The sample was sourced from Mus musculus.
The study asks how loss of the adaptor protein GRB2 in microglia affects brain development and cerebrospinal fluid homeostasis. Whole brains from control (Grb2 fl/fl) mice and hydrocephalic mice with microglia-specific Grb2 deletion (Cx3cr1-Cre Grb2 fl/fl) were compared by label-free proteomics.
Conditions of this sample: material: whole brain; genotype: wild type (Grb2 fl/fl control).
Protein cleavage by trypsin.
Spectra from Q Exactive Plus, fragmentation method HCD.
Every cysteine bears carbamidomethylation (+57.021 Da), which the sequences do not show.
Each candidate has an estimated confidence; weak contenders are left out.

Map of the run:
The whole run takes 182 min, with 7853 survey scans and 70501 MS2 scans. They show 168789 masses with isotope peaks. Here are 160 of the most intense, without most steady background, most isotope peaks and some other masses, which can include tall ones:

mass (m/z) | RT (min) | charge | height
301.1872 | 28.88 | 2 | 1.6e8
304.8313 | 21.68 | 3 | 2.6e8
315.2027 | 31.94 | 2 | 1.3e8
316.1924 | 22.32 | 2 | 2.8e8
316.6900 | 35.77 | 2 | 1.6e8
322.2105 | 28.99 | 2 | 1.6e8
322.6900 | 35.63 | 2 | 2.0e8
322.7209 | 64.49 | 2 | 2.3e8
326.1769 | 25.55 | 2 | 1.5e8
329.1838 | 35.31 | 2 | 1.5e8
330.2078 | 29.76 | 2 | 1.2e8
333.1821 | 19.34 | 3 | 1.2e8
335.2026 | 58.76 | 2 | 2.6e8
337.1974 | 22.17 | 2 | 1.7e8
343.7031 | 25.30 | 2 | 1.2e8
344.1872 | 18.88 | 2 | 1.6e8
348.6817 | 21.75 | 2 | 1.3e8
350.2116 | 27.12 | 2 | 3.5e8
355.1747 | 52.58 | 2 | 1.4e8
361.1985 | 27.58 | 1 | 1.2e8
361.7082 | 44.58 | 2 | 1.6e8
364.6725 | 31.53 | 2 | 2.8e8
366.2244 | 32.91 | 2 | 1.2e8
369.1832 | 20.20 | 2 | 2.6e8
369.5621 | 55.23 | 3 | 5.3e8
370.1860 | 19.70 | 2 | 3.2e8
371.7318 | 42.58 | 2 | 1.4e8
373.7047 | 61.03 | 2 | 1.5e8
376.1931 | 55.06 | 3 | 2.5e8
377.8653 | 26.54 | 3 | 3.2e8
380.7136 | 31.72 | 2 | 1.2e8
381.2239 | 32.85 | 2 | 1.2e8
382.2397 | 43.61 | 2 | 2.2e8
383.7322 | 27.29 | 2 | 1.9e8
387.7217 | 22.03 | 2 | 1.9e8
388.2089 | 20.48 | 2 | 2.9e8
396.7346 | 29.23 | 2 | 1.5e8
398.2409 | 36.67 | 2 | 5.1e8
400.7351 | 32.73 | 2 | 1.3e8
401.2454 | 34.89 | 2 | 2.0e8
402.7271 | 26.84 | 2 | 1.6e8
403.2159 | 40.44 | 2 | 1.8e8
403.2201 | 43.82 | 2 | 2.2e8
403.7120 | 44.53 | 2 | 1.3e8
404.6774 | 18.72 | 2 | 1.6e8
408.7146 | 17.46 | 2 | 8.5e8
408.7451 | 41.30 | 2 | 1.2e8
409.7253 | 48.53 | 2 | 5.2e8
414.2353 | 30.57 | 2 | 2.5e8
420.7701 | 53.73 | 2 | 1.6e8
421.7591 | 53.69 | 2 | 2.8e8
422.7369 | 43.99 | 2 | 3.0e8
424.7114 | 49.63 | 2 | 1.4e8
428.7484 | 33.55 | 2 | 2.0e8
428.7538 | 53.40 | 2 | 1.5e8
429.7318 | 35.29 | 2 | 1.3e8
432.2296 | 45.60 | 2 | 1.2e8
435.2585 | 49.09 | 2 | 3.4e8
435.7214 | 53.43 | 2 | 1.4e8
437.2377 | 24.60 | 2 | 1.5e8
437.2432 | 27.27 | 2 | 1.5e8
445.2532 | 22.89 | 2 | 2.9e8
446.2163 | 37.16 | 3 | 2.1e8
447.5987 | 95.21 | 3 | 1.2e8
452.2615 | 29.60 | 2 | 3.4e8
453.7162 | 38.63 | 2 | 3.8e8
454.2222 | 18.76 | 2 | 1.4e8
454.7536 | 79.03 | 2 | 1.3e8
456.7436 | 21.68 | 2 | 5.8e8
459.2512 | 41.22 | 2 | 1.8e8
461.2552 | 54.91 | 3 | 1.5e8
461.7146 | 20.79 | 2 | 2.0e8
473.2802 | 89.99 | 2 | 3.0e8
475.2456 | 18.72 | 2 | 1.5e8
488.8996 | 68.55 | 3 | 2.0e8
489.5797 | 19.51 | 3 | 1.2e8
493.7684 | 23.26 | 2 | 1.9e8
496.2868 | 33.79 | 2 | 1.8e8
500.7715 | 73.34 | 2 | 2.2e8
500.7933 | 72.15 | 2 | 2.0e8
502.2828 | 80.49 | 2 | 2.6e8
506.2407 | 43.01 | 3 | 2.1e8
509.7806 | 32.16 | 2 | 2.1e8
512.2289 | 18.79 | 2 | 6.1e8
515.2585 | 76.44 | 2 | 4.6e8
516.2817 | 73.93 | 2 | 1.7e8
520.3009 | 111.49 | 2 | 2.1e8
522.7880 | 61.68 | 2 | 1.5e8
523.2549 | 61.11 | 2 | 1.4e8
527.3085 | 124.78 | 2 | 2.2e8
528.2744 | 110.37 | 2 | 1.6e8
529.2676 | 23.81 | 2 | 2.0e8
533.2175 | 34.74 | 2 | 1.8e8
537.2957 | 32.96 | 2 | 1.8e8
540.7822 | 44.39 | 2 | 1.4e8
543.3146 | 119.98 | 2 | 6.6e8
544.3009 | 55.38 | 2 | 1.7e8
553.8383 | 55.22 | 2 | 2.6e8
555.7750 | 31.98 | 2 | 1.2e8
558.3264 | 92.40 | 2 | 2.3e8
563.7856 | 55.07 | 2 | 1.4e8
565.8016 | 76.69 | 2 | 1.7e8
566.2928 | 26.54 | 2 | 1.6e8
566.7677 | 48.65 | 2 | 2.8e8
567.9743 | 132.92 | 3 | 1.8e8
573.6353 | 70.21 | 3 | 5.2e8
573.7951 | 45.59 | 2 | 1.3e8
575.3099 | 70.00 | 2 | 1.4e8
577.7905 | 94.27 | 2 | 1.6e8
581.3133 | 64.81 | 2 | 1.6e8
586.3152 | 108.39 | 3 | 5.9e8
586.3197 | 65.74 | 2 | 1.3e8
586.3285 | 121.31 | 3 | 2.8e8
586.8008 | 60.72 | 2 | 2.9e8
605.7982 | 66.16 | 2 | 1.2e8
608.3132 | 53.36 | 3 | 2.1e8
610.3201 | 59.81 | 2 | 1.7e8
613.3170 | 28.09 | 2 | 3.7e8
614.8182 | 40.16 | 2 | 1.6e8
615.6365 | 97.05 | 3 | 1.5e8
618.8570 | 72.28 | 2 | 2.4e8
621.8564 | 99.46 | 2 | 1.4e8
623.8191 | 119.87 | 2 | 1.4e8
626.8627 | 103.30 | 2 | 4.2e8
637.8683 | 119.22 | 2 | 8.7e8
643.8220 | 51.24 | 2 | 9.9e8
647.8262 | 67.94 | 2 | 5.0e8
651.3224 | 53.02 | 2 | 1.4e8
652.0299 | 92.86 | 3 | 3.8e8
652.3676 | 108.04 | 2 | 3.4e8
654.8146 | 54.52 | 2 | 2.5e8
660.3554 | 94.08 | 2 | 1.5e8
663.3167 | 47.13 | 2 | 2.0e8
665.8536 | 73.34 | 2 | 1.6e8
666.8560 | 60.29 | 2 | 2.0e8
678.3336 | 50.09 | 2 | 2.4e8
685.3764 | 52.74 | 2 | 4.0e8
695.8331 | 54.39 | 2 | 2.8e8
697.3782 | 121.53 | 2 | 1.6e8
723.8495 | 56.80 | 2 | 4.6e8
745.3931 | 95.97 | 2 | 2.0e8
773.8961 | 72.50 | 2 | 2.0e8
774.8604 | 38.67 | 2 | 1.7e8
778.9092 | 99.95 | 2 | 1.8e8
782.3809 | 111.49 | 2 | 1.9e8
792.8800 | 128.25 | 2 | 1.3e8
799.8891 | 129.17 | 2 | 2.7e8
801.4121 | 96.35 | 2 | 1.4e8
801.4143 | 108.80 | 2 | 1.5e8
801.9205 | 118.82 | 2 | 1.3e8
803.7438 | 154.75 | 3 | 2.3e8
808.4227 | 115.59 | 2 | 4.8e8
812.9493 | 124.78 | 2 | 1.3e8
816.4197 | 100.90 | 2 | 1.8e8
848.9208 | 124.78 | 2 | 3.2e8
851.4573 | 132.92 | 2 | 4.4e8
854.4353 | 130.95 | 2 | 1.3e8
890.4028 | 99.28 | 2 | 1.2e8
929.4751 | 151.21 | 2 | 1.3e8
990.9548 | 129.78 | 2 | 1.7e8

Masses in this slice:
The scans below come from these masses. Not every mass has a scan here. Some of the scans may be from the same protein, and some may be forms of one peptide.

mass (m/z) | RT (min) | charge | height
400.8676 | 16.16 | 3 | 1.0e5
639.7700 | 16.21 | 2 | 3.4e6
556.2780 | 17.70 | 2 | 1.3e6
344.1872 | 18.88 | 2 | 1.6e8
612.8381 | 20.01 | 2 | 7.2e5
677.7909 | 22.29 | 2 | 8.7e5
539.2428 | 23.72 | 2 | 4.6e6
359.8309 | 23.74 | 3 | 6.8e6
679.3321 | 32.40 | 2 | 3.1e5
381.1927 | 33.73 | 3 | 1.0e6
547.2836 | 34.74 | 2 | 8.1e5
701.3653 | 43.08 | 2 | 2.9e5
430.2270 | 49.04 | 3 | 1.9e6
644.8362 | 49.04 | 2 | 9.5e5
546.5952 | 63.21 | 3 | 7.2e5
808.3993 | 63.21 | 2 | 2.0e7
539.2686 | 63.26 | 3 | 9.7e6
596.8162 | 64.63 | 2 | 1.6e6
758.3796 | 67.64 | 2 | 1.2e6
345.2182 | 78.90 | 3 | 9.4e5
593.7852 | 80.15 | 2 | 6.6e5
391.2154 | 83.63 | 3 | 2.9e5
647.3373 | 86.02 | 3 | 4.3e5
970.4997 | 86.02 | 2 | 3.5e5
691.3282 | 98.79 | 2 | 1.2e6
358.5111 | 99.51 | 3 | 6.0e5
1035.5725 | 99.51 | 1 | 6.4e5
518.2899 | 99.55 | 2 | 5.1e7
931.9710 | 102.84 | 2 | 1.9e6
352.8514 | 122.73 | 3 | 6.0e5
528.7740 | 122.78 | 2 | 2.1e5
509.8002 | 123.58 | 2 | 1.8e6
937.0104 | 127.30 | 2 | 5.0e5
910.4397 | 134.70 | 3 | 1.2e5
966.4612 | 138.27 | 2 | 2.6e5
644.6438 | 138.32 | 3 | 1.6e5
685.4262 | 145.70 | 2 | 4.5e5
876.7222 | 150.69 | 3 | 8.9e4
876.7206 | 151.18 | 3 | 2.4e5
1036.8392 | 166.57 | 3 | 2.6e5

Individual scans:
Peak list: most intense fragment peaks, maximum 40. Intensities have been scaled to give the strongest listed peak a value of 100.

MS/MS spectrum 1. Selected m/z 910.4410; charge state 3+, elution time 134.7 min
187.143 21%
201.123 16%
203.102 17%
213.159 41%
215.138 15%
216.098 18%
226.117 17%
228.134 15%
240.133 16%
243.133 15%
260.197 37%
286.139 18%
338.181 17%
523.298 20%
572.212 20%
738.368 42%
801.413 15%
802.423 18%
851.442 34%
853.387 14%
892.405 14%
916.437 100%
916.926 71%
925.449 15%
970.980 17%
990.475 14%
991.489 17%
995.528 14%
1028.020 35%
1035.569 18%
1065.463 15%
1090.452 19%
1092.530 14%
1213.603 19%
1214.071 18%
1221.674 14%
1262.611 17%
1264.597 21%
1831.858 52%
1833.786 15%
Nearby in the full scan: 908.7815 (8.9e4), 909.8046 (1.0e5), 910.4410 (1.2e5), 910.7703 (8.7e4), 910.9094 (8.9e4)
Call: TTTNEELEDM[Oxidation]LESGKLAIFTDDIK
Est. probability: 90%
Annotated peaks: b2 (203.102), y2 (260.197), b3-H2O (286.139), y6 (738.368), y7 (851.442), y17²⁺ (970.980), y9 (1035.569)

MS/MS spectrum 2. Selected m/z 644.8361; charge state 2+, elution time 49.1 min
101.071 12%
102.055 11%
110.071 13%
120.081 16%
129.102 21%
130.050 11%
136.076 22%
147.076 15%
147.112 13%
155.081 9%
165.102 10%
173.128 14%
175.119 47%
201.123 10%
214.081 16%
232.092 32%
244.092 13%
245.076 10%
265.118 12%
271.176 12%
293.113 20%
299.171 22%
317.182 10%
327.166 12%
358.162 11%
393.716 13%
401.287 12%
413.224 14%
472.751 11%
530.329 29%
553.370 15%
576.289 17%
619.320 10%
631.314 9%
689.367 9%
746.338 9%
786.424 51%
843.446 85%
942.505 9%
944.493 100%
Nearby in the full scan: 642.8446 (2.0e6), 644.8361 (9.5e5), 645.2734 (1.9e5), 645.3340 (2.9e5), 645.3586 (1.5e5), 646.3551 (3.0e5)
Call: SGSITGPLYTHR
Est. probability: 99%
Annotated peaks: imm. H (110.071), imm. Y (136.076), int GP (155.081), int SI-CO (173.128), y1 (175.119), int SI (201.123), b3-H2O (214.081), b3 (232.092), int YT (265.118), b4-H2O (327.166), y6²⁺ (393.716), y3 (413.224), y8²⁺ (472.751), y4 (576.289), y5 (689.367), y6 (786.424), y7 (843.446), y8 (944.493)

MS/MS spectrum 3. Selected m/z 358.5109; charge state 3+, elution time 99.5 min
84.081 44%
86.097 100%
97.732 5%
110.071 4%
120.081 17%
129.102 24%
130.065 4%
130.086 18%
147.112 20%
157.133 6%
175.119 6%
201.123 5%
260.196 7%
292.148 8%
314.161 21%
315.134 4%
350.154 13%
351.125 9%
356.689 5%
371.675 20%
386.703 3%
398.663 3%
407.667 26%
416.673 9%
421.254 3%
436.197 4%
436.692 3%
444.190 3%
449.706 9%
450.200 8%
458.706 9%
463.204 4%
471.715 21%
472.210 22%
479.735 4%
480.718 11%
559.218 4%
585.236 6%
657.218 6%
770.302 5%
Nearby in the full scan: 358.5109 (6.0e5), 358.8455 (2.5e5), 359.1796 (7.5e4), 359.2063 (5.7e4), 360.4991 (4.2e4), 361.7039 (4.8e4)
Call: LAIFTDDIK with a calcium ion in place of two protons (+37.947 Da); the site is not settled
Est. probability: 40%
Alternatives: another sequence or form (confidence 60%)
Annotated peaks: imm. K-NH3 (84.081), imm. L/I (86.097), imm. F (120.081), y1-H2O (129.102), y1-NH3 (130.086), y1 (147.112), a2 (157.133), y2 (260.196), y7-H2O²⁺ (436.197), y7-NH3²⁺ (436.692), y8-H2O²⁺ (471.715), y8-NH3²⁺ (472.210), y8²⁺ (480.718)

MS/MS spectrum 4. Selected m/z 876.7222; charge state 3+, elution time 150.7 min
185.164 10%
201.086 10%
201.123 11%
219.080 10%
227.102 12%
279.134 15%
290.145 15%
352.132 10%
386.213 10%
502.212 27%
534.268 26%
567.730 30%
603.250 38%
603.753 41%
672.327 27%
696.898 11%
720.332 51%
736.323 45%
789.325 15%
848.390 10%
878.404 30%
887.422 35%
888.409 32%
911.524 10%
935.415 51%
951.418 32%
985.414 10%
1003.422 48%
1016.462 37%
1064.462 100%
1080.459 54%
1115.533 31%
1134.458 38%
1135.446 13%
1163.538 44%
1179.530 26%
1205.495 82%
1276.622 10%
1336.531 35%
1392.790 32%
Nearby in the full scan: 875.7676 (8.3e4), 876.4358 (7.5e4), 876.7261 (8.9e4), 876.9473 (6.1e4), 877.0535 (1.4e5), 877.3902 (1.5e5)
Call: ELHDM[Oxidation]FVDMAM[Oxidation]LVESQGEMIDR
Est. probability: 98%
Annotated peaks: int AM[Oxidation] (219.080), y2 (290.145), b8²⁺ (502.212), y4 (534.268), b9²⁺ (567.730), b10²⁺ (603.250), b10²⁺ iso1 (603.753), y6 (720.332), b6 (789.325), y7 (848.390), y8 (935.415), b8-H2O (985.414), b8 (1003.422), y9 (1064.462), b9 (1134.458), y10 (1163.538), b10 (1205.495), y11 (1276.622)

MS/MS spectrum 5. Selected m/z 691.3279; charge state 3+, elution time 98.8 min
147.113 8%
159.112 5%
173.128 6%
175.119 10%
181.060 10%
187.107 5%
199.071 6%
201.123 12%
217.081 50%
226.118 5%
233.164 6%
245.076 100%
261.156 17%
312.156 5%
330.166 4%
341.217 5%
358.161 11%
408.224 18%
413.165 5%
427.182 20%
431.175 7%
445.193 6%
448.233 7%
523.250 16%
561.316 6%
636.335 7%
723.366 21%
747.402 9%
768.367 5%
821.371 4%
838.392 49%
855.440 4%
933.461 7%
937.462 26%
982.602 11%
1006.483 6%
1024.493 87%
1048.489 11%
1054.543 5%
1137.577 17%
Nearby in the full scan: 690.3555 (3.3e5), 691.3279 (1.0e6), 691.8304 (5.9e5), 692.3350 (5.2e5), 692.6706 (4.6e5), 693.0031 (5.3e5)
Call: unknown

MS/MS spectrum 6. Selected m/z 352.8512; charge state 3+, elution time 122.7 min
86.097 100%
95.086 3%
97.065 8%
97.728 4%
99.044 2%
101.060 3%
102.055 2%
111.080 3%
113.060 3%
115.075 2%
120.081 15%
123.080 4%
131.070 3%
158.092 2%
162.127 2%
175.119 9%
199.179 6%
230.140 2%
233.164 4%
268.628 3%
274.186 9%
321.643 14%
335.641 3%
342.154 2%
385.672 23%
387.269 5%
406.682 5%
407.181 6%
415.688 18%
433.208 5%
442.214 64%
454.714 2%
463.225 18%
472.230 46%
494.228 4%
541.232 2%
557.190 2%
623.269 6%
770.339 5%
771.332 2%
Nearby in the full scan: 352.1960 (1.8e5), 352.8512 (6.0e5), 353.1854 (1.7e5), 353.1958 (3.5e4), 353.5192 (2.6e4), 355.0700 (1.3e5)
Call: LLFEELVR + a calcium ion in place of two protons (+37.947 Da) (site open)
Est. probability: 90%
Annotated peaks: imm. L/I (86.097), imm. E (102.055), imm. F (120.081), y1-NH3 (158.092), y1 (175.119), a2 (199.179), y4-H2O²⁺ (268.628), y2 (274.186), y5²⁺ (342.154), y3 (387.269), y6-H2O²⁺ (406.682), y6²⁺ (415.688), y7-H2O²⁺ (463.225), y7²⁺ (472.230), int LFEE[Cation:Ca] (557.190)

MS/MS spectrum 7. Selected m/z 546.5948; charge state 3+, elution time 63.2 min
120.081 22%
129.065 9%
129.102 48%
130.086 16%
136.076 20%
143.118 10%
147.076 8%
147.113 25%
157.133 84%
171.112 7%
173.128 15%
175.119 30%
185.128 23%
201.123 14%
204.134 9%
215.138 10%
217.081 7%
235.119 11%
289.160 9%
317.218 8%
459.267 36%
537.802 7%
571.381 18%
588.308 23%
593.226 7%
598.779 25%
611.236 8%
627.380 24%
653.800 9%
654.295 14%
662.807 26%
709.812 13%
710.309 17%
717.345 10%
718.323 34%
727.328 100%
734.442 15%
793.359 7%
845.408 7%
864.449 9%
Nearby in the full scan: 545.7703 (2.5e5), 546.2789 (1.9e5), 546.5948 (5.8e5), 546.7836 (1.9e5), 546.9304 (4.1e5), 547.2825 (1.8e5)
Call: AIEQSIEQEEGLNR with a sodium ion in place of a proton (+21.982 Da); the site is not settled
Est. probability: 90%
Annotated peaks: int GL-CO (143.118), a2 (157.133), int GL (171.112), int SI-CO (173.128), y1 (175.119), b2 (185.128), int SI (201.123), y2 (289.160), y4 (459.267), y5 (588.308), y10²⁺ (598.779), y11-H2O²⁺ (653.800), y11-NH3²⁺ (654.295), y11²⁺ (662.807), y6 (717.345), y12-H2O²⁺ (718.323), y12²⁺ (727.328), y7 (845.408)

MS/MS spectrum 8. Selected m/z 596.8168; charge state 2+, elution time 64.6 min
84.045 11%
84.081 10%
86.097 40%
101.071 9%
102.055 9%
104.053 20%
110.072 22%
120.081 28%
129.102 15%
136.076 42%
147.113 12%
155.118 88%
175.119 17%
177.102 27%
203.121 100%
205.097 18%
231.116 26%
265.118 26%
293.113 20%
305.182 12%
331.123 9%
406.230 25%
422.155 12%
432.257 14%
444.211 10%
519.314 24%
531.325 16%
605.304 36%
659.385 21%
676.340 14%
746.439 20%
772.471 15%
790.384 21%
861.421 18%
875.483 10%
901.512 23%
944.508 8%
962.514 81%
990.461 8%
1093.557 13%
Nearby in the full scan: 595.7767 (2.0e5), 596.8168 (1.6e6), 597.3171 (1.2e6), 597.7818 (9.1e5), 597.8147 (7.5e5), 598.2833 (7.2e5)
Call: VMSENILTGTK
Est. probability: 99%
Annotated peaks: imm. E-H2O (84.045), imm. K-NH3 (84.081), imm. L/I (86.097), imm. E (102.055), imm. M (104.053), y1-H2O (129.102), y1 (147.113), a2 (203.121), b2 (231.116), y3 (305.182), int SEN (331.123), y4 (406.230), int SENI (444.211), y5 (519.314), y7 (746.439), y8 (875.483), y9-H2O (944.508), y9 (962.514), y10 (1093.557)

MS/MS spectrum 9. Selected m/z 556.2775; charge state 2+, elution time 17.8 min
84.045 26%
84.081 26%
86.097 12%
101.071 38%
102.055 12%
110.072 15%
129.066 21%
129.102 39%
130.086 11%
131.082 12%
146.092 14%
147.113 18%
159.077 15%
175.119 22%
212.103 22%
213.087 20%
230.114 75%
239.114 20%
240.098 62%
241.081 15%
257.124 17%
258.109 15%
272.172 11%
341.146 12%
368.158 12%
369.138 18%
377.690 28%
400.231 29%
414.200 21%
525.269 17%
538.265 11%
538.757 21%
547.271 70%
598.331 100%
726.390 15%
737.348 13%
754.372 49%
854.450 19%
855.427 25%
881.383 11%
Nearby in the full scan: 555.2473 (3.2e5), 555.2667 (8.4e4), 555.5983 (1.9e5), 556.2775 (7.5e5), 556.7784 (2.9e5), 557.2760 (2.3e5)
Call: QEQQPTPGAR
Est. probability: 99%
Annotated peaks: imm. E-H2O (84.045), a1 (101.071), imm. E (102.055), int GA (129.066), y1 (175.119), a2 (230.114), b2-H2O (240.098), b2-NH3 (241.081), int QQ (257.124), b2 (258.109), b3-H2O (368.158), b3-NH3 (369.138), y4 (400.231), precursor-H2O²⁺ (547.271), y6 (598.331), y7 (726.390), y8 (854.450)

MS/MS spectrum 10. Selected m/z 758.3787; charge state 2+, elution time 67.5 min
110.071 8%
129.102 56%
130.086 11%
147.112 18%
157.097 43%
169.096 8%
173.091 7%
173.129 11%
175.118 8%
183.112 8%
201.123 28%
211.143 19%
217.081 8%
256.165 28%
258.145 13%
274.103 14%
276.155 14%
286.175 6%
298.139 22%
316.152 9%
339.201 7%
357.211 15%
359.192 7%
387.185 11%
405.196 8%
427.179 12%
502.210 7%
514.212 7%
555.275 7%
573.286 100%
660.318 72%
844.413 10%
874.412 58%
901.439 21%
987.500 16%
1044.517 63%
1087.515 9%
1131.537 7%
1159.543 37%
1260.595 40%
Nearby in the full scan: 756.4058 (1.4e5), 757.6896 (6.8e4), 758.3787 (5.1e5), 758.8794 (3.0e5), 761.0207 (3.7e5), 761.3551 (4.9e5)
Call: GVVTN[Deamidated]GLDVSPAEEK
Est. probability: 99%
Annotated peaks: a2 (129.102), y1-NH3 (130.086), y1 (147.112), b2 (157.097), int PA (169.096), int VT-CO (173.129), int VT-H2O (183.112), int VT (201.123), int TN[Deamidated] (217.081), b3 (256.165), y2-H2O (258.145), int TN[Deamidated]G (274.103), y2 (276.155), int PAE (298.139), int VTN[Deamidated] (316.152), b4-H2O (339.201), b4 (357.211), y3-H2O (387.185), y3 (405.196), int PAEE (427.179), y5-H2O (555.275), y5 (573.286), y6 (660.318), y8 (874.412), y9 (987.500), y10 (1044.517), y11 (1159.543), y12 (1260.595)

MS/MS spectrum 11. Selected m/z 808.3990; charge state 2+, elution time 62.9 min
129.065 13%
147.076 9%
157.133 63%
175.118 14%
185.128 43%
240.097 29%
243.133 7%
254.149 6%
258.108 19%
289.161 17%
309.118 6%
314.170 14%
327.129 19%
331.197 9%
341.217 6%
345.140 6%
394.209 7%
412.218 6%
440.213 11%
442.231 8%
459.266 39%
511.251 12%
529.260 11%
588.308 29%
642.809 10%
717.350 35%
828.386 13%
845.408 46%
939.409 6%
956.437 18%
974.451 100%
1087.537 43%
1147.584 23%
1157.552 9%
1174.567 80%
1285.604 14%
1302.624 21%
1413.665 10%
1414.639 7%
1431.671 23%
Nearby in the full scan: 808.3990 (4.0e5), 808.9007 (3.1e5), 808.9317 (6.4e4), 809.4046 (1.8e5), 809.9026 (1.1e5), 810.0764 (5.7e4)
Against scan 7, this peptide measures about 21.98 Da lighter. Shared peaks include that scan's b2, y1, y2, y4, y5, y6 and y7.
Call: AIEQSIEQEEGLNR
Est. probability: 99%
Annotated peaks: a2 (157.133), y1 (175.118), b2 (185.128), int EQ-H2O (240.097), int IE (243.133), int EQ (258.108), y2 (289.161), b3 (314.170), int EQS-H2O (327.129), int EQS (345.140), b4 (442.231), y4 (459.266), b5-H2O (511.251), b5 (529.260), y5 (588.308), y11-H2O²⁺ (642.809), y6 (717.350), y7-NH3 (828.386), y7 (845.408), y8-H2O (956.437), y8 (974.451), y9 (1087.537), y10 (1174.567), y11-NH3 (1285.604), y11 (1302.624), y12-H2O (1413.665), y12-NH3 (1414.639), y12 (1431.671)

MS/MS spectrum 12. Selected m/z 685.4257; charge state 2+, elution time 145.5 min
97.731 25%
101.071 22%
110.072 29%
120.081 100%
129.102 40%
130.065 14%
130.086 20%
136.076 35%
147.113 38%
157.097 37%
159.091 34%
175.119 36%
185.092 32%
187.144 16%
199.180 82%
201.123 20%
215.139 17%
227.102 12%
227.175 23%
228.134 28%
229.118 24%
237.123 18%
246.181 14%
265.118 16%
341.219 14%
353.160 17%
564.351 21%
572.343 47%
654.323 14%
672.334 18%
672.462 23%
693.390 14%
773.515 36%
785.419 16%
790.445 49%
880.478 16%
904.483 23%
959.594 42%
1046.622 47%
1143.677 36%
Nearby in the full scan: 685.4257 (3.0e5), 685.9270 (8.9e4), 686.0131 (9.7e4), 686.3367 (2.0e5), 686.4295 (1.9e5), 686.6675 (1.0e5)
Call: LIPSWTTVILVK
Est. probability: 99%
Annotated peaks: y1-H2O (129.102), y1-NH3 (130.086), y1 (147.113), imm. W (159.091), a2 (199.180), b2 (227.175), y2 (246.181), y10²⁺ (572.343), int PSWTTV (672.334), y6 (672.462), y7 (773.515), y8 (959.594), y9 (1046.622), y10 (1143.677)

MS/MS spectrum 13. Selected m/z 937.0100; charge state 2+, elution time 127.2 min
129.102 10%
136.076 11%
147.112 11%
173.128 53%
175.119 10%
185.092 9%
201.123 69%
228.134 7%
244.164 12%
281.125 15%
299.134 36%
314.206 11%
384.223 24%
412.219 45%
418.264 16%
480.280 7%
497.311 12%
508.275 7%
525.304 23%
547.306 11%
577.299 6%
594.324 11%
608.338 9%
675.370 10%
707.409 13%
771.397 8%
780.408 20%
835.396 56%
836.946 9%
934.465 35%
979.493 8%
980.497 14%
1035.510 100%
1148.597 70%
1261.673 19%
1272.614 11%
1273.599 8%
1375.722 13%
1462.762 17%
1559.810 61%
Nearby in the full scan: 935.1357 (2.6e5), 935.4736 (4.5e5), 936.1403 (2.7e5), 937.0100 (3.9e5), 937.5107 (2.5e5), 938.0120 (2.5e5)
Call: SILPSNLLTVCQEGTLK
Est. probability: 99%
Annotated peaks: y1-H2O (129.102), y1 (147.112), a2 (173.128), int PS (185.092), b2 (201.123), int NL (228.134), int PSN-H2O (281.125), int PSN (299.134), b3 (314.206), int LPSN (412.219), y4 (418.264), b5-H2O (480.280), int PSNLL (525.304), y5 (547.306), b6-H2O (594.324), y6 (675.370), b7-H2O (707.409), y14-H2O²⁺ (771.397), y14²⁺ (780.408), y7 (835.396), y15²⁺ (836.946), y8 (934.465), y9 (1035.510), y10 (1148.597), y11 (1261.673), y12 (1375.722), y13 (1462.762), y14 (1559.810)

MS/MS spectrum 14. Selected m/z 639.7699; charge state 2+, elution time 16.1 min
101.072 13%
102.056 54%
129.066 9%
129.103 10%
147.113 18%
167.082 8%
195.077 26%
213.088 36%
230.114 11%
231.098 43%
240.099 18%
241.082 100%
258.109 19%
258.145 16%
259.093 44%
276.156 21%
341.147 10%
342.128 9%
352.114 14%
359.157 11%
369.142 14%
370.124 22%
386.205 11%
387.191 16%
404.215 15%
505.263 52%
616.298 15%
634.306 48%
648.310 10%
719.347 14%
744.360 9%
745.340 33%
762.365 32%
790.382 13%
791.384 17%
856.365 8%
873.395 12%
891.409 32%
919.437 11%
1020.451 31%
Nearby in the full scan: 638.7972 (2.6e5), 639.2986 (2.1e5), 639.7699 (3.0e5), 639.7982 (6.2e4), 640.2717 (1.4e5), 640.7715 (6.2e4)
Call: EEEEQETQEK
Est. probability: 99%
Annotated peaks: imm. Q (101.072), a1 (102.056), y1-H2O (129.103), y1 (147.113), int TQ (230.114), a2 (231.098), int EQ-H2O (240.099), b2-H2O (241.082), int EQ (258.109), y2-H2O (258.145), b2 (259.093), y2 (276.156), int QET-H2O (341.147), int QET (359.157), b3-H2O (370.124), y3-H2O (386.205), y3-NH3 (387.191), y3 (404.215), y4 (505.263), y5-H2O (616.298), y5 (634.306), y6-H2O (744.360), y6-NH3 (745.340), y6 (762.365), y7-H2O (873.395), y7 (891.409), y8 (1020.451)

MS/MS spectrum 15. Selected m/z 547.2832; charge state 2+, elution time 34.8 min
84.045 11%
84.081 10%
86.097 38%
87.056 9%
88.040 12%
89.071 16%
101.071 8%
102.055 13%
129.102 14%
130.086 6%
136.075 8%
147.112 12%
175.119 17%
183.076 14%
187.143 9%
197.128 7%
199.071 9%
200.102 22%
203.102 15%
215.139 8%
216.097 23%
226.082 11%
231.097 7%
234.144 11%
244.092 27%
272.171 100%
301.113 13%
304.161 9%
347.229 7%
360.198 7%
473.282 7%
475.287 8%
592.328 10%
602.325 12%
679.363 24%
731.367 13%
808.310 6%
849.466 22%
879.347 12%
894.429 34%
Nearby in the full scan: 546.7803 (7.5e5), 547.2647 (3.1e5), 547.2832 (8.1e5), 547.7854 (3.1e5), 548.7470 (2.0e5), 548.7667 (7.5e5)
Call: NEGLSSGTLSK with an M+1 precursor
Est. probability: 90%
Annotated peaks: imm. E-H2O (84.045), imm. K-NH3 (84.081), imm. L/I (86.097), a1 (87.056), imm. E (102.055), y1-H2O (129.102), y1-NH3 (130.086), y1 (147.112), a2 (216.097), b2-H2O (226.082), y2 (234.144), b2 (244.092), b3 (301.113), y3 (347.229), y6 (592.328), y7 (679.363), y9 (849.466)
Probable second peptide in the scan: AQYEEIANR [z=2] - y1 (175.119), b2 (200.102), y3 (360.198), y4 (473.282), y5 (602.325), y6 (731.367), y7 (894.429)

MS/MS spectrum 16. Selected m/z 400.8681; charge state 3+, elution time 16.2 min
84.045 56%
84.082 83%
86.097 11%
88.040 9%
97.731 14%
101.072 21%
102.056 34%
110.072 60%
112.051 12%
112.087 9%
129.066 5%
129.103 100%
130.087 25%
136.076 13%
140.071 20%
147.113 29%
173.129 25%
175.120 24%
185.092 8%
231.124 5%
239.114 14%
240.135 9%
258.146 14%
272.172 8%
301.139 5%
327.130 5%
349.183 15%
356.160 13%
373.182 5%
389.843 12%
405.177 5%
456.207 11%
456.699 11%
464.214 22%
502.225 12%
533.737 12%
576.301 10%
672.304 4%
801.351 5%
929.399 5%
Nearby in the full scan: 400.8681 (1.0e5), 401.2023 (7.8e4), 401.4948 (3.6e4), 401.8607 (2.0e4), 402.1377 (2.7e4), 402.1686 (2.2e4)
Call: SKHEEDTVQK
Est. probability: 60%
Alternatives: TRDEVTSHQK (confidence 10%); another sequence or form (confidence 30%)
More than one sequence is compatible with the scan.
Annotated peaks under the best match: imm. E-H2O (84.045), imm. K-NH3 (84.082), imm. D (88.040), imm. Q (101.072), imm. E (102.056), imm. H (110.072), y1-H2O (129.103), y1-NH3 (130.087), y1 (147.113), y2-NH3 (258.146), b7-H2O²⁺ (405.177)

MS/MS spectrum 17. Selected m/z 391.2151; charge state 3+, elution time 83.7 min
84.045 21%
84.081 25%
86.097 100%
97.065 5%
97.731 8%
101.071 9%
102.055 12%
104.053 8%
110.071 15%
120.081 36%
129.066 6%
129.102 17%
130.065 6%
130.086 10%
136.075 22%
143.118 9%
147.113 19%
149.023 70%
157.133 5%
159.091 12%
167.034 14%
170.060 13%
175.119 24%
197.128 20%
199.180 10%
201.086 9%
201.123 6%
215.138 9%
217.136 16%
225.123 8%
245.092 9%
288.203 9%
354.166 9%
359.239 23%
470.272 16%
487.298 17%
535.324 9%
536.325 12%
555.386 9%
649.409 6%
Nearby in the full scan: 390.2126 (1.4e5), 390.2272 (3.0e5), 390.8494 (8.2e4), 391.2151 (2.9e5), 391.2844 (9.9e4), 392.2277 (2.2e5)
Call: EIEAEIQALR
Est. probability: 90%
Annotated peaks: imm. E-H2O (84.045), imm. L/I (86.097), imm. Q (101.071), a1 (102.055), y1 (175.119), a2 (215.138), b2-H2O (225.123), y2 (288.203), b3-H2O (354.166), y3 (359.239), y4-NH3 (470.272), y4 (487.298)

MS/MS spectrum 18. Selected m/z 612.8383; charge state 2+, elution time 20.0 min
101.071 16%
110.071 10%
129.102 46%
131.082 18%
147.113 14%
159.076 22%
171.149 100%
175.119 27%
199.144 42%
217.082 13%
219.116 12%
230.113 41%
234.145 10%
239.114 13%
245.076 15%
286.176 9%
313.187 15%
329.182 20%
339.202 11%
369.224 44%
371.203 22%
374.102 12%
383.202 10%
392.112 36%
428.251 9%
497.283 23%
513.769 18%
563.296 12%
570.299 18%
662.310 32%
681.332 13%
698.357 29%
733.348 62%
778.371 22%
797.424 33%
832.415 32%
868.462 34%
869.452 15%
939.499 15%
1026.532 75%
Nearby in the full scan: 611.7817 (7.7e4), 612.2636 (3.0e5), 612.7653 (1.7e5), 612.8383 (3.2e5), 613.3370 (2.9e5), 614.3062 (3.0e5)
Call: VVSAAVQAQHSK
Est. probability: 99%
Annotated peaks: imm. Q (101.071), imm. H (110.071), y1-H2O (129.102), int SA-CO (131.082), y1 (147.113), int SA (159.076), a2 (171.149), b2 (199.144), int SAA (230.113), y2 (234.145), b3 (286.176), int VSAA (329.182), b4-H2O (339.202), y3 (371.203), b5 (428.251), y10²⁺ (513.769), y5 (570.299), y6-NH3 (681.332), y6 (698.357), y7 (797.424), y8 (868.462), y9 (939.499), y10 (1026.532)

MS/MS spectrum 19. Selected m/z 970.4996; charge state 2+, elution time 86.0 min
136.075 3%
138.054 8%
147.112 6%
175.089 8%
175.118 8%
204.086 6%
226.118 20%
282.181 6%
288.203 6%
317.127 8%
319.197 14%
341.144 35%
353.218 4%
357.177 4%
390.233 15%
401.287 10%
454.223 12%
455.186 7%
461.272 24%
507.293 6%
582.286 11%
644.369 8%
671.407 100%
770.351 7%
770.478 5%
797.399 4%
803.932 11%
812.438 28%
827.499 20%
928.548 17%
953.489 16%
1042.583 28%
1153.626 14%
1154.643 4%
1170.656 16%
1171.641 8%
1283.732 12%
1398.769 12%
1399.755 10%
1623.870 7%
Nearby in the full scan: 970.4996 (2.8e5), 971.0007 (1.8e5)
Call: AMNPQDLQNTGVPIAATAK
Est. probability: 99%
Annotated peaks: y1 (147.112), a2 (175.089), int PQ (226.118), int PIA (282.181), b3 (317.127), y3 (319.197), int PQD (341.144), int PIAA (353.218), int QDL (357.177), y4 (390.233), int NPQD (455.186), y5 (461.272), int PQDLQ (582.286), y7 (671.407), b7 (770.351), y8 (770.478), y16-NH3²⁺ (803.932), y16²⁺ (812.438), y9 (827.499), y10 (928.548), y11 (1042.583), y12-NH3 (1153.626), y12 (1170.656), y13 (1283.732), y14 (1398.769), y16 (1623.870)

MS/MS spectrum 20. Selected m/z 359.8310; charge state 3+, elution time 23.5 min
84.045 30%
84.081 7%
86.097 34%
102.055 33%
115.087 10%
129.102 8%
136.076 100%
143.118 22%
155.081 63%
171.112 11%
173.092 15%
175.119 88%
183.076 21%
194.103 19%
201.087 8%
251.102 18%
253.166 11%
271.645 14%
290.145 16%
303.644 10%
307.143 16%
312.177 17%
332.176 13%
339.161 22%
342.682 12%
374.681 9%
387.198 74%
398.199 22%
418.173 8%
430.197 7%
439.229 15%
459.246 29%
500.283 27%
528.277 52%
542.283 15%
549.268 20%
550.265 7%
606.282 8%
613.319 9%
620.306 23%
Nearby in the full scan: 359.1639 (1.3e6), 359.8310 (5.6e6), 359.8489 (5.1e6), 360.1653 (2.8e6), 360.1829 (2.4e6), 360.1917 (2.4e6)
Call: EAEAAM[Oxidation]FHR
Est. probability: 99%
Annotated peaks: imm. E-H2O (84.045), a1 (102.055), a2 (173.092), y1 (175.119), b2-H2O (183.076), b2 (201.087), y4-CH4SO²⁺ (271.645), y4²⁺ (303.644), y2 (312.177), y5²⁺ (339.161), y6-CH4SO²⁺ (342.682), y6²⁺ (374.681), y7-H2O²⁺ (430.197), y3 (459.246), y4-CH4SO (542.283), y4 (606.282), y5-CH4SO (613.319)

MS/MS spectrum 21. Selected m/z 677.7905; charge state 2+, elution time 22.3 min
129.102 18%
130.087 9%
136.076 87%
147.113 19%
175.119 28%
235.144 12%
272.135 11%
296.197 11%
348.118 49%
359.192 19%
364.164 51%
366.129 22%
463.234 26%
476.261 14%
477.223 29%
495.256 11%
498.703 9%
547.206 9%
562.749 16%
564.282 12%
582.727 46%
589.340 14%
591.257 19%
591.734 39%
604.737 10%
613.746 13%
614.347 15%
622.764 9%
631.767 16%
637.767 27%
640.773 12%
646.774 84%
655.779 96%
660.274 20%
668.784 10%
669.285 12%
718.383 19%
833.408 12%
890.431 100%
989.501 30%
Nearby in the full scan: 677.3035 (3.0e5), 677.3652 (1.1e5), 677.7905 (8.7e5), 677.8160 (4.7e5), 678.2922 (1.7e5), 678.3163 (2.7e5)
Call: no reliable match

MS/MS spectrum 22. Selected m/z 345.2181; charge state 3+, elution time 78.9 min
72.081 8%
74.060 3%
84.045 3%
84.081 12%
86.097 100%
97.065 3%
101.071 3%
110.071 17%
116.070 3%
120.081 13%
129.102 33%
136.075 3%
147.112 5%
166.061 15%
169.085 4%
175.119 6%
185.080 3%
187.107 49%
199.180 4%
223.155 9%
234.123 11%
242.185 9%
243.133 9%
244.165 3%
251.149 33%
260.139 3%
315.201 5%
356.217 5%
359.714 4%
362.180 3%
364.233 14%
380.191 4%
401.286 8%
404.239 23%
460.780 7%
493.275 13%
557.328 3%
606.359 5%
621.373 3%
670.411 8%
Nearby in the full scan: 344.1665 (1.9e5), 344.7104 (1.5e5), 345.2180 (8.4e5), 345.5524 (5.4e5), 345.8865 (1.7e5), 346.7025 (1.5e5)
Call: LIHLEIKPA
Est. probability: 99%
Annotated peaks: imm. E-H2O (84.045), imm. K-NH3 (84.081), imm. L/I (86.097), imm. H (110.071), y2 (187.107), a2 (199.180), int IH-CO (223.155), int IK (242.185), int LE (243.133), int IH (251.149), y3 (315.201), int LEI (356.217), int HLE-H2O (362.180), b3 (364.233), int HLE (380.191), y7²⁺ (404.239), y8²⁺ (460.780), int IHLE (493.275), y5 (557.328), b5 (606.359), y6 (670.411)

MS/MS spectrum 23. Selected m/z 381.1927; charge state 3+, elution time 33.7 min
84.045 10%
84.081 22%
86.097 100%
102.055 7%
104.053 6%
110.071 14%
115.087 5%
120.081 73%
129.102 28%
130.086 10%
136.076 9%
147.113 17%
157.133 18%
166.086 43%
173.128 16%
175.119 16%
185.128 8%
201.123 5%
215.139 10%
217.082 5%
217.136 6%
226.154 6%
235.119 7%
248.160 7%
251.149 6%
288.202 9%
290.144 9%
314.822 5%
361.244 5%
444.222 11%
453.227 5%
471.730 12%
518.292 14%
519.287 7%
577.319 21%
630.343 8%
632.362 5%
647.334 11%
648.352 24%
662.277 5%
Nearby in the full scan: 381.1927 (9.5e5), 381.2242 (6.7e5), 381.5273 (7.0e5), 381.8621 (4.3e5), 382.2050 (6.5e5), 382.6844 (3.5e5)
Call: PKPHSEAGTAF
Est. probability: 65%
Alternatives: another sequence or form (confidence 35%)
Annotated peaks: imm. E-H2O (84.045), imm. K-NH3 (84.081), imm. E (102.055), imm. H (110.071), imm. F (120.081), y1 (166.086), b2 (226.154), b9-H2O²⁺ (444.222), b9²⁺ (453.227)

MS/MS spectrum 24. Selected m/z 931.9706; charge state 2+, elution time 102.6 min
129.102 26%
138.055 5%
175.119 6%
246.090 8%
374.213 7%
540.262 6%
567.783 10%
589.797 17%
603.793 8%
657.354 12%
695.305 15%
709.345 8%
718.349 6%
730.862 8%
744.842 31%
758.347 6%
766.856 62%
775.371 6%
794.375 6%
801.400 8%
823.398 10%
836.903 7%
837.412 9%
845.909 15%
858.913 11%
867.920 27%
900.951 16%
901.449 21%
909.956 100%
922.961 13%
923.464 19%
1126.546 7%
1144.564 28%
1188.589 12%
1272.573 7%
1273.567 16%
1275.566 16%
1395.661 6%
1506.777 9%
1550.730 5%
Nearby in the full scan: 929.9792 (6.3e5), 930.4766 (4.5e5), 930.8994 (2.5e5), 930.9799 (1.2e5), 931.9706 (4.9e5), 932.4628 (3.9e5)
Call: no confident match

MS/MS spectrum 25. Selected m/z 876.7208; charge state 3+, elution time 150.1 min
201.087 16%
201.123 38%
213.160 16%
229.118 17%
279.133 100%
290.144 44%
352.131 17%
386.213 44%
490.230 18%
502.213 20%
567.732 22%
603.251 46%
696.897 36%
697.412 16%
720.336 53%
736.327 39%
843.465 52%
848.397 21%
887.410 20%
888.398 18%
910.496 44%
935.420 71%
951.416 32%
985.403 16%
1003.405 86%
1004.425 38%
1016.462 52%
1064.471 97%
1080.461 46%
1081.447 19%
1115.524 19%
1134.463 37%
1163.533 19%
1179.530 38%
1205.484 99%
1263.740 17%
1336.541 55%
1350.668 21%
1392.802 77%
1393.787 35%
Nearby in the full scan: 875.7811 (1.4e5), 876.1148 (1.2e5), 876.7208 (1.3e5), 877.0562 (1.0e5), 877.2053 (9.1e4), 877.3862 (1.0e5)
The same precursor as scan 4. A modification may sit on another residue here, which would move the fragments between the two sites. Shared peaks include scan 4's b8, b8²⁺, b9, b9²⁺, b10, b10²⁺ and y2.
Call: ELHDM[Oxidation]FVDMAMLVESQGEM[Oxidation]IDR
Est. probability: 55%
Alternatives: ELHDM[Oxidation]FVDMAM[Oxidation]LVESQGEMIDR (confidence 35%)
The peaks do not settle the modification site.
Annotated peaks under the best match: y2 (290.144), b8²⁺ (502.213), b9²⁺ (567.732), b10²⁺ (603.251), y6 (736.327), b7 (888.398), y8 (951.416), b8-H2O (985.403), b8 (1003.405), y9-CH4SO (1016.462), y9 (1080.461), y10-CH4SO (1115.524), b9 (1134.463), y10 (1179.530), b10 (1205.484), b11 (1336.541)

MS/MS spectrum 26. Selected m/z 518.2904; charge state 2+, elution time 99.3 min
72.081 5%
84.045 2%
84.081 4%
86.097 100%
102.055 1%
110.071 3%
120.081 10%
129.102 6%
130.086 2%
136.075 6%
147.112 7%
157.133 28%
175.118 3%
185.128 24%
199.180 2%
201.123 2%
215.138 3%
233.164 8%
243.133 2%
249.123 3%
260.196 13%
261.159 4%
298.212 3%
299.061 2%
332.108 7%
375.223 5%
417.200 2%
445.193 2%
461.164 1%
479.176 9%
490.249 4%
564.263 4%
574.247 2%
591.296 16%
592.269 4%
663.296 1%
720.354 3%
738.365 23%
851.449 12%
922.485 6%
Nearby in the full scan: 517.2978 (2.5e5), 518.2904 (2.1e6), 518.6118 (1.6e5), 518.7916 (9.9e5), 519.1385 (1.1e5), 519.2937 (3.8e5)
Relative to scan 1, the neutral mass is about 1693.73 Da lighter. Shared peaks include scan 1's y2, y6 and y7.
Call: LAIFTDDIK
Est. probability: 99%
Annotated peaks: imm. K-NH3 (84.081), imm. L/I (86.097), imm. F (120.081), y1-H2O (129.102), y1-NH3 (130.086), y1 (147.112), a2 (157.133), b2 (185.128), int IF-CO (233.164), int FT (249.123), y2 (260.196), int IF (261.159), b3 (298.212), int TDD (332.108), y3 (375.223), int TDDI (445.193), int FTDD (479.176), y4 (490.249), y5 (591.296), y6-H2O (720.354), y6 (738.365), y7 (851.449), y8 (922.485)

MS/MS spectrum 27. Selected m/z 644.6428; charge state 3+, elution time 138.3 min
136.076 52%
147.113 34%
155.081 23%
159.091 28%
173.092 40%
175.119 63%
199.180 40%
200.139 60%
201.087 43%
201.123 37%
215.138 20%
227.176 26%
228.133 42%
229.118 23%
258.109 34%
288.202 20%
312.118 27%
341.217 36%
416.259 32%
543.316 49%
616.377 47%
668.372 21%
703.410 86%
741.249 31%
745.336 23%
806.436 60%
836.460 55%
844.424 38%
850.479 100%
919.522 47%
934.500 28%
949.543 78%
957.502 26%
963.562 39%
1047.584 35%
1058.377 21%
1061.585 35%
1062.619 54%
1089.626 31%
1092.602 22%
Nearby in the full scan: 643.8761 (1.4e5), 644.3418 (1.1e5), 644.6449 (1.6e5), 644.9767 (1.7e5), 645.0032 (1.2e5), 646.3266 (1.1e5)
Call: YCSSDQVEIFSSLLQR
Est. probability: 99%
Annotated peaks: imm. Y (136.076), y1 (175.119), y3 (416.259), y5 (616.377), y6 (703.410), b6 (741.249), y7 (850.479), y8 (963.562), y9 (1092.602)
Probable second peptide in the scan: AEGLLDVFQAVK [z=2] - y1 (147.113), b2 (201.087), b3 (258.109), y7 (806.436), y8 (919.522), y10 (1089.626)

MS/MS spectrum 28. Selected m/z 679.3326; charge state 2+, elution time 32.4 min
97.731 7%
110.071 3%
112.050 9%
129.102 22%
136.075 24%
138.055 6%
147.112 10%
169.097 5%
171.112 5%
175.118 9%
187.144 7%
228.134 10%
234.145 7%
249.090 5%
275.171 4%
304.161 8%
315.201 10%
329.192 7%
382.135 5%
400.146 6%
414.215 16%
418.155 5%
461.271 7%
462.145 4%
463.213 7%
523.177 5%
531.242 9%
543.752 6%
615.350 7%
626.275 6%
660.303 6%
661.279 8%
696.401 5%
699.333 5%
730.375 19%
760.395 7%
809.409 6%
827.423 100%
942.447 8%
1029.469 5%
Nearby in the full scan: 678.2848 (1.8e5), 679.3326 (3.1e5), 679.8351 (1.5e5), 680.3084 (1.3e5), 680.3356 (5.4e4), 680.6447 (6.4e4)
Call: IGGSTDPPGDSVGAK
Est. probability: 99%
Annotated peaks: y1-H2O (129.102), y1 (147.112), b2 (171.112), b3 (228.134), y3 (275.171), y9²⁺ (414.215), y5 (461.271), y10-NH3²⁺ (463.213), b6 (531.242), y8 (730.375), y9-H2O (809.409), y9 (827.423), y10 (942.447)

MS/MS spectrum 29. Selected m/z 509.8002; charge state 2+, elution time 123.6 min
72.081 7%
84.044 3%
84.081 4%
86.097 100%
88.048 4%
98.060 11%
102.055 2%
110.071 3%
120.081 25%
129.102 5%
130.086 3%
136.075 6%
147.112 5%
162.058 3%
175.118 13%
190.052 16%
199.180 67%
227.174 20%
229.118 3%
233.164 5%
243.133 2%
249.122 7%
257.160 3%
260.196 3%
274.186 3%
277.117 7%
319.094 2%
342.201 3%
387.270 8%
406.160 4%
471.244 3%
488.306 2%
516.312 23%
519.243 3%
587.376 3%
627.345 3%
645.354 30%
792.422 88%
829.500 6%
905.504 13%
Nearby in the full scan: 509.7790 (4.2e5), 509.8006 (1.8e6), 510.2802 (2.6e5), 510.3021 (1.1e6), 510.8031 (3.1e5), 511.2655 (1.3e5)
Against scan 6, the neutral mass is about 37.95 Da lighter. Recurring here: that scan's y1, y2 and y3.
Call: LLFEELVR
Est. probability: 99%
Annotated peaks: imm. V (72.081), imm. E-H2O (84.044), imm. L/I (86.097), imm. E (102.055), imm. F (120.081), y1 (175.118), a2 (199.180), b2 (227.174), int EL (243.133), int FE-CO (249.122), y2-NH3 (257.160), y2 (274.186), int FE (277.117), int ELV (342.201), y3 (387.270), int FEE (406.160), int EELV (471.244), y4 (516.312), int LFEE (519.243), y5-H2O (627.345), y5 (645.354), y6 (792.422), y7 (905.504)

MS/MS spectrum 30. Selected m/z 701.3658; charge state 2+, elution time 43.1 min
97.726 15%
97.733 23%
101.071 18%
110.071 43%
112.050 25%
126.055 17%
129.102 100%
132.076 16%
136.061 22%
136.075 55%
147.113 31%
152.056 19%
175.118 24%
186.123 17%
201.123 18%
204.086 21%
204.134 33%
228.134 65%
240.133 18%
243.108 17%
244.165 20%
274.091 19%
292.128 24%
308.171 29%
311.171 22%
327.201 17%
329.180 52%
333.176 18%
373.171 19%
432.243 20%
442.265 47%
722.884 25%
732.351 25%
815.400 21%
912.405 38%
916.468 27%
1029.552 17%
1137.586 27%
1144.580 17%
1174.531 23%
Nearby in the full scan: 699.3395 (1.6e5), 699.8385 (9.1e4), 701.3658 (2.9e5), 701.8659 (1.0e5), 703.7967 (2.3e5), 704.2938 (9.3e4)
Call: KEDIAINGEVEGK
Est. probability: 99%
Annotated peaks: y1-H2O (129.102), y1 (147.113), y2-H2O (186.123), y2 (204.134), b2-H2O (240.133), y3 (333.176), b3 (373.171), y4 (432.243), y7 (732.351), y9 (916.468), y10 (1029.552), y11 (1144.580)

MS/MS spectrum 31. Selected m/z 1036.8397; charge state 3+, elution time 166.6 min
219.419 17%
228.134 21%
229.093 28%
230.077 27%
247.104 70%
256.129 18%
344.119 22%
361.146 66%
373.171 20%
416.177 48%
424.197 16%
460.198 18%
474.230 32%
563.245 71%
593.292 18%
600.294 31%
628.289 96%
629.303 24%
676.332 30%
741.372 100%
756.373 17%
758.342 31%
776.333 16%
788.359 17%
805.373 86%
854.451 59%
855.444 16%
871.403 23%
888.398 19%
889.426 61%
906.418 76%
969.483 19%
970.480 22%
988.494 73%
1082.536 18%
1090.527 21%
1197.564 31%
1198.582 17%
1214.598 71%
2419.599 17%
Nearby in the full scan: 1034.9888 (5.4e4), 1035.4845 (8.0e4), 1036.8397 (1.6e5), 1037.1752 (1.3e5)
Call: SNVDFLETPELTSTM[Oxidation]LVPASWWILNNN with an M+1 precursor
Est. probability: 90%
Annotated peaks: int LN (228.134), y2-H2O (229.093), y2-NH3 (230.077), y2 (247.104), int PAS (256.129), y3-NH3 (344.119), y3 (361.146), b4 (416.177), int SWW (460.198), y4 (474.230), b5 (563.245), int PASWW (628.289), b6 (676.332), int PASWWI (741.372), y6-NH3 (756.373), b7 (805.373), b8 (906.418), y25³⁺ (969.483), y10-NH3 (1197.564), y10 (1214.598)

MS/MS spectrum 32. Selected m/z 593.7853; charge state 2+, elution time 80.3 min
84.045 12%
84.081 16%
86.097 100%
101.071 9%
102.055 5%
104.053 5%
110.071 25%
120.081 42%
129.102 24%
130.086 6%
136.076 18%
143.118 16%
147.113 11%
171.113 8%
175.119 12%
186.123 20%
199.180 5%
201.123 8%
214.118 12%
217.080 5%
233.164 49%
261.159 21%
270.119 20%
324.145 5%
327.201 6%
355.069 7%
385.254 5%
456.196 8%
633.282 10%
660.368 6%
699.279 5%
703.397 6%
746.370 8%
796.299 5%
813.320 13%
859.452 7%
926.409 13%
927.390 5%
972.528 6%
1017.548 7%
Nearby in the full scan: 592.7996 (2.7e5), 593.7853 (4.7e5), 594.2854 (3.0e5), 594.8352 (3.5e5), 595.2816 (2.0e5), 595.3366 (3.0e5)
Call: IFINNEWHN
Est. probability: 99%
Annotated peaks: imm. E-H2O (84.045), imm. L/I (86.097), imm. E (102.055), imm. H (110.071), imm. F (120.081), a2 (233.164), b2 (261.159), y2 (270.119), int WH (324.145), y3 (456.196), y5 (699.279), y6-NH3 (796.299), y6 (813.320), y7 (926.409)

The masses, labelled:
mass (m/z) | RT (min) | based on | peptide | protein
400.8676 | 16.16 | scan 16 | SKHEEDTVQK (uncertain) | Rab3gap2, if the peptide is right
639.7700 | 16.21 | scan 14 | EEEEQETQEK | Nefm
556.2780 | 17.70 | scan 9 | QEQQPTPGAR | Dpp10
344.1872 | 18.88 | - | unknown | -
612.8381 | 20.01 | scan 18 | VVSAAVQAQHSK | Rab3gap2
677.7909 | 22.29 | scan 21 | unknown | -
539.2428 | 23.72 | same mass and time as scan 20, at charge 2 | EAEAAM[Oxidation]FHR | a variant or close relative of Pkm
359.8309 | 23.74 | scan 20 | EAEAAM[Oxidation]FHR | a variant or close relative of Pkm
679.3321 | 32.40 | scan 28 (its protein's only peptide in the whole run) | IGGSTDPPGDSVGAK | Clip3 (rests on one peptide)
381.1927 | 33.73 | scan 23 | PKPHSEAGTAF (uncertain) | Pkm, if the peptide is right
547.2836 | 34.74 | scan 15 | NEGLSSGTLSK with an M+1 precursor | -
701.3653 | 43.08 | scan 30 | KEDIAINGEVEGK | Nefm
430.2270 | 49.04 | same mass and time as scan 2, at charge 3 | SGSITGPLYTHR | Nefm
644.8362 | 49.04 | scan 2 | SGSITGPLYTHR | Nefm
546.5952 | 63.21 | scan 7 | AIEQSIEQEEGLNR, carrying a sodium ion in place of a proton (+21.982 Da) at an undetermined site | Stx1b
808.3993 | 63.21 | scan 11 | AIEQSIEQEEGLNR | Stx1b
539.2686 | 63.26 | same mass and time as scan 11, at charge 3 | AIEQSIEQEEGLNR | Stx1b
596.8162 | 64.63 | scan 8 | VMSENILTGTK | Acot7
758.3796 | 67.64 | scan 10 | GVVTN[Deamidated]GLDVSPAEEK | Nefm
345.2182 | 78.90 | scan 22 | LIHLEIKPA | Map2k1 (or a close relative)
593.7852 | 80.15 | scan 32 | IFINNEWHN | Aldh1a1
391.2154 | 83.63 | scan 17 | EIEAEIQALR | Nefm
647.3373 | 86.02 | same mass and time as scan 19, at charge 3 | AMNPQDLQNTGVPIAATAK | Rab3gap2
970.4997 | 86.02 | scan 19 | AMNPQDLQNTGVPIAATAK | Rab3gap2
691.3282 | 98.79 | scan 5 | unknown | -
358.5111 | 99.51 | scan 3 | LAIFTDDIK and a calcium ion in place of two protons (+37.947 Da), position not fixed by the fragments (only a guess) | Stx1b, if the peptide is right
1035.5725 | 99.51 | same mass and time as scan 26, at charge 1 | LAIFTDDIK | Stx1b
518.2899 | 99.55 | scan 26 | LAIFTDDIK | Stx1b
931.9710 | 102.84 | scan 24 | unknown | -
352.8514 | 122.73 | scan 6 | LLFEELVR, carrying a calcium ion in place of two protons (+37.947 Da) at an undetermined site | a variant or close relative of Pkm
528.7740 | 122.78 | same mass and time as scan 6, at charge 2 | LLFEELVR, carrying a calcium ion in place of two protons (+37.947 Da) at an undetermined site | a variant or close relative of Pkm
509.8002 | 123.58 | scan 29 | LLFEELVR | a variant or close relative of Pkm
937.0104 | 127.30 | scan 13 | SILPSNLLTVCQEGTLK | Pi4ka
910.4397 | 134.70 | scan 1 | TTTNEELEDM[Oxidation]LESGKLAIFTDDIK | Stx1b
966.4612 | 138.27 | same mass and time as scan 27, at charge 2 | YCSSDQVEIFSSLLQR | Pi4ka
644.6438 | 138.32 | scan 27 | YCSSDQVEIFSSLLQR | Pi4ka
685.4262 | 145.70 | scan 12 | LIPSWTTVILVK | Camkk1
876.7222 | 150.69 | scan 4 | ELHDM[Oxidation]FVDMAM[Oxidation]LVESQGEMIDR | Stx1b
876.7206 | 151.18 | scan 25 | ELHDM[Oxidation]FVDMAMLVESQGEM[Oxidation]IDR (site uncertain) | Stx1b
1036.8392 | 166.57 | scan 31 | SNVDFLETPELTSTM[Oxidation]LVPASWWILNNN with an M+1 precursor | Necab1

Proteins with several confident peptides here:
- Scans 1, 4, 7, 11, 25 and 26: 4 peptides of Syntaxin-1B (Stx1b, P61264). These scans cover residues 94-107, 158-181 and 210-231 of its 288 residues. Scan 3 may belong here too.
- Scans 2, 10, 14, 17 and 30: 5 peptides of Neurofilament medium polypeptide (Nefm, P08553). These scans cover residues 126-135, 414-425, 729-751 and 760-774 of its 848 residues.
- Scans 6, 20 and 29: 2 peptides of Pyruvate kinase PKM (Pkm, P52480) or of its close relatives. Scan 23 may belong here too.
- Scans 13 and 27: 2 peptides of Phosphatidylinositol 4-kinase alpha (Pi4ka, E9Q3L2). These scans cover residues 239-255 and 1314-1329 of its 2105 residues.
- Scans 18 and 19: 2 peptides of Rab3 GTPase-activating protein non-catalytic subunit (Rab3gap2, Q8BMG7). These scans cover residues 1198-1209 and 1316-1334 of its 1366 residues. Scan 16 may belong here too.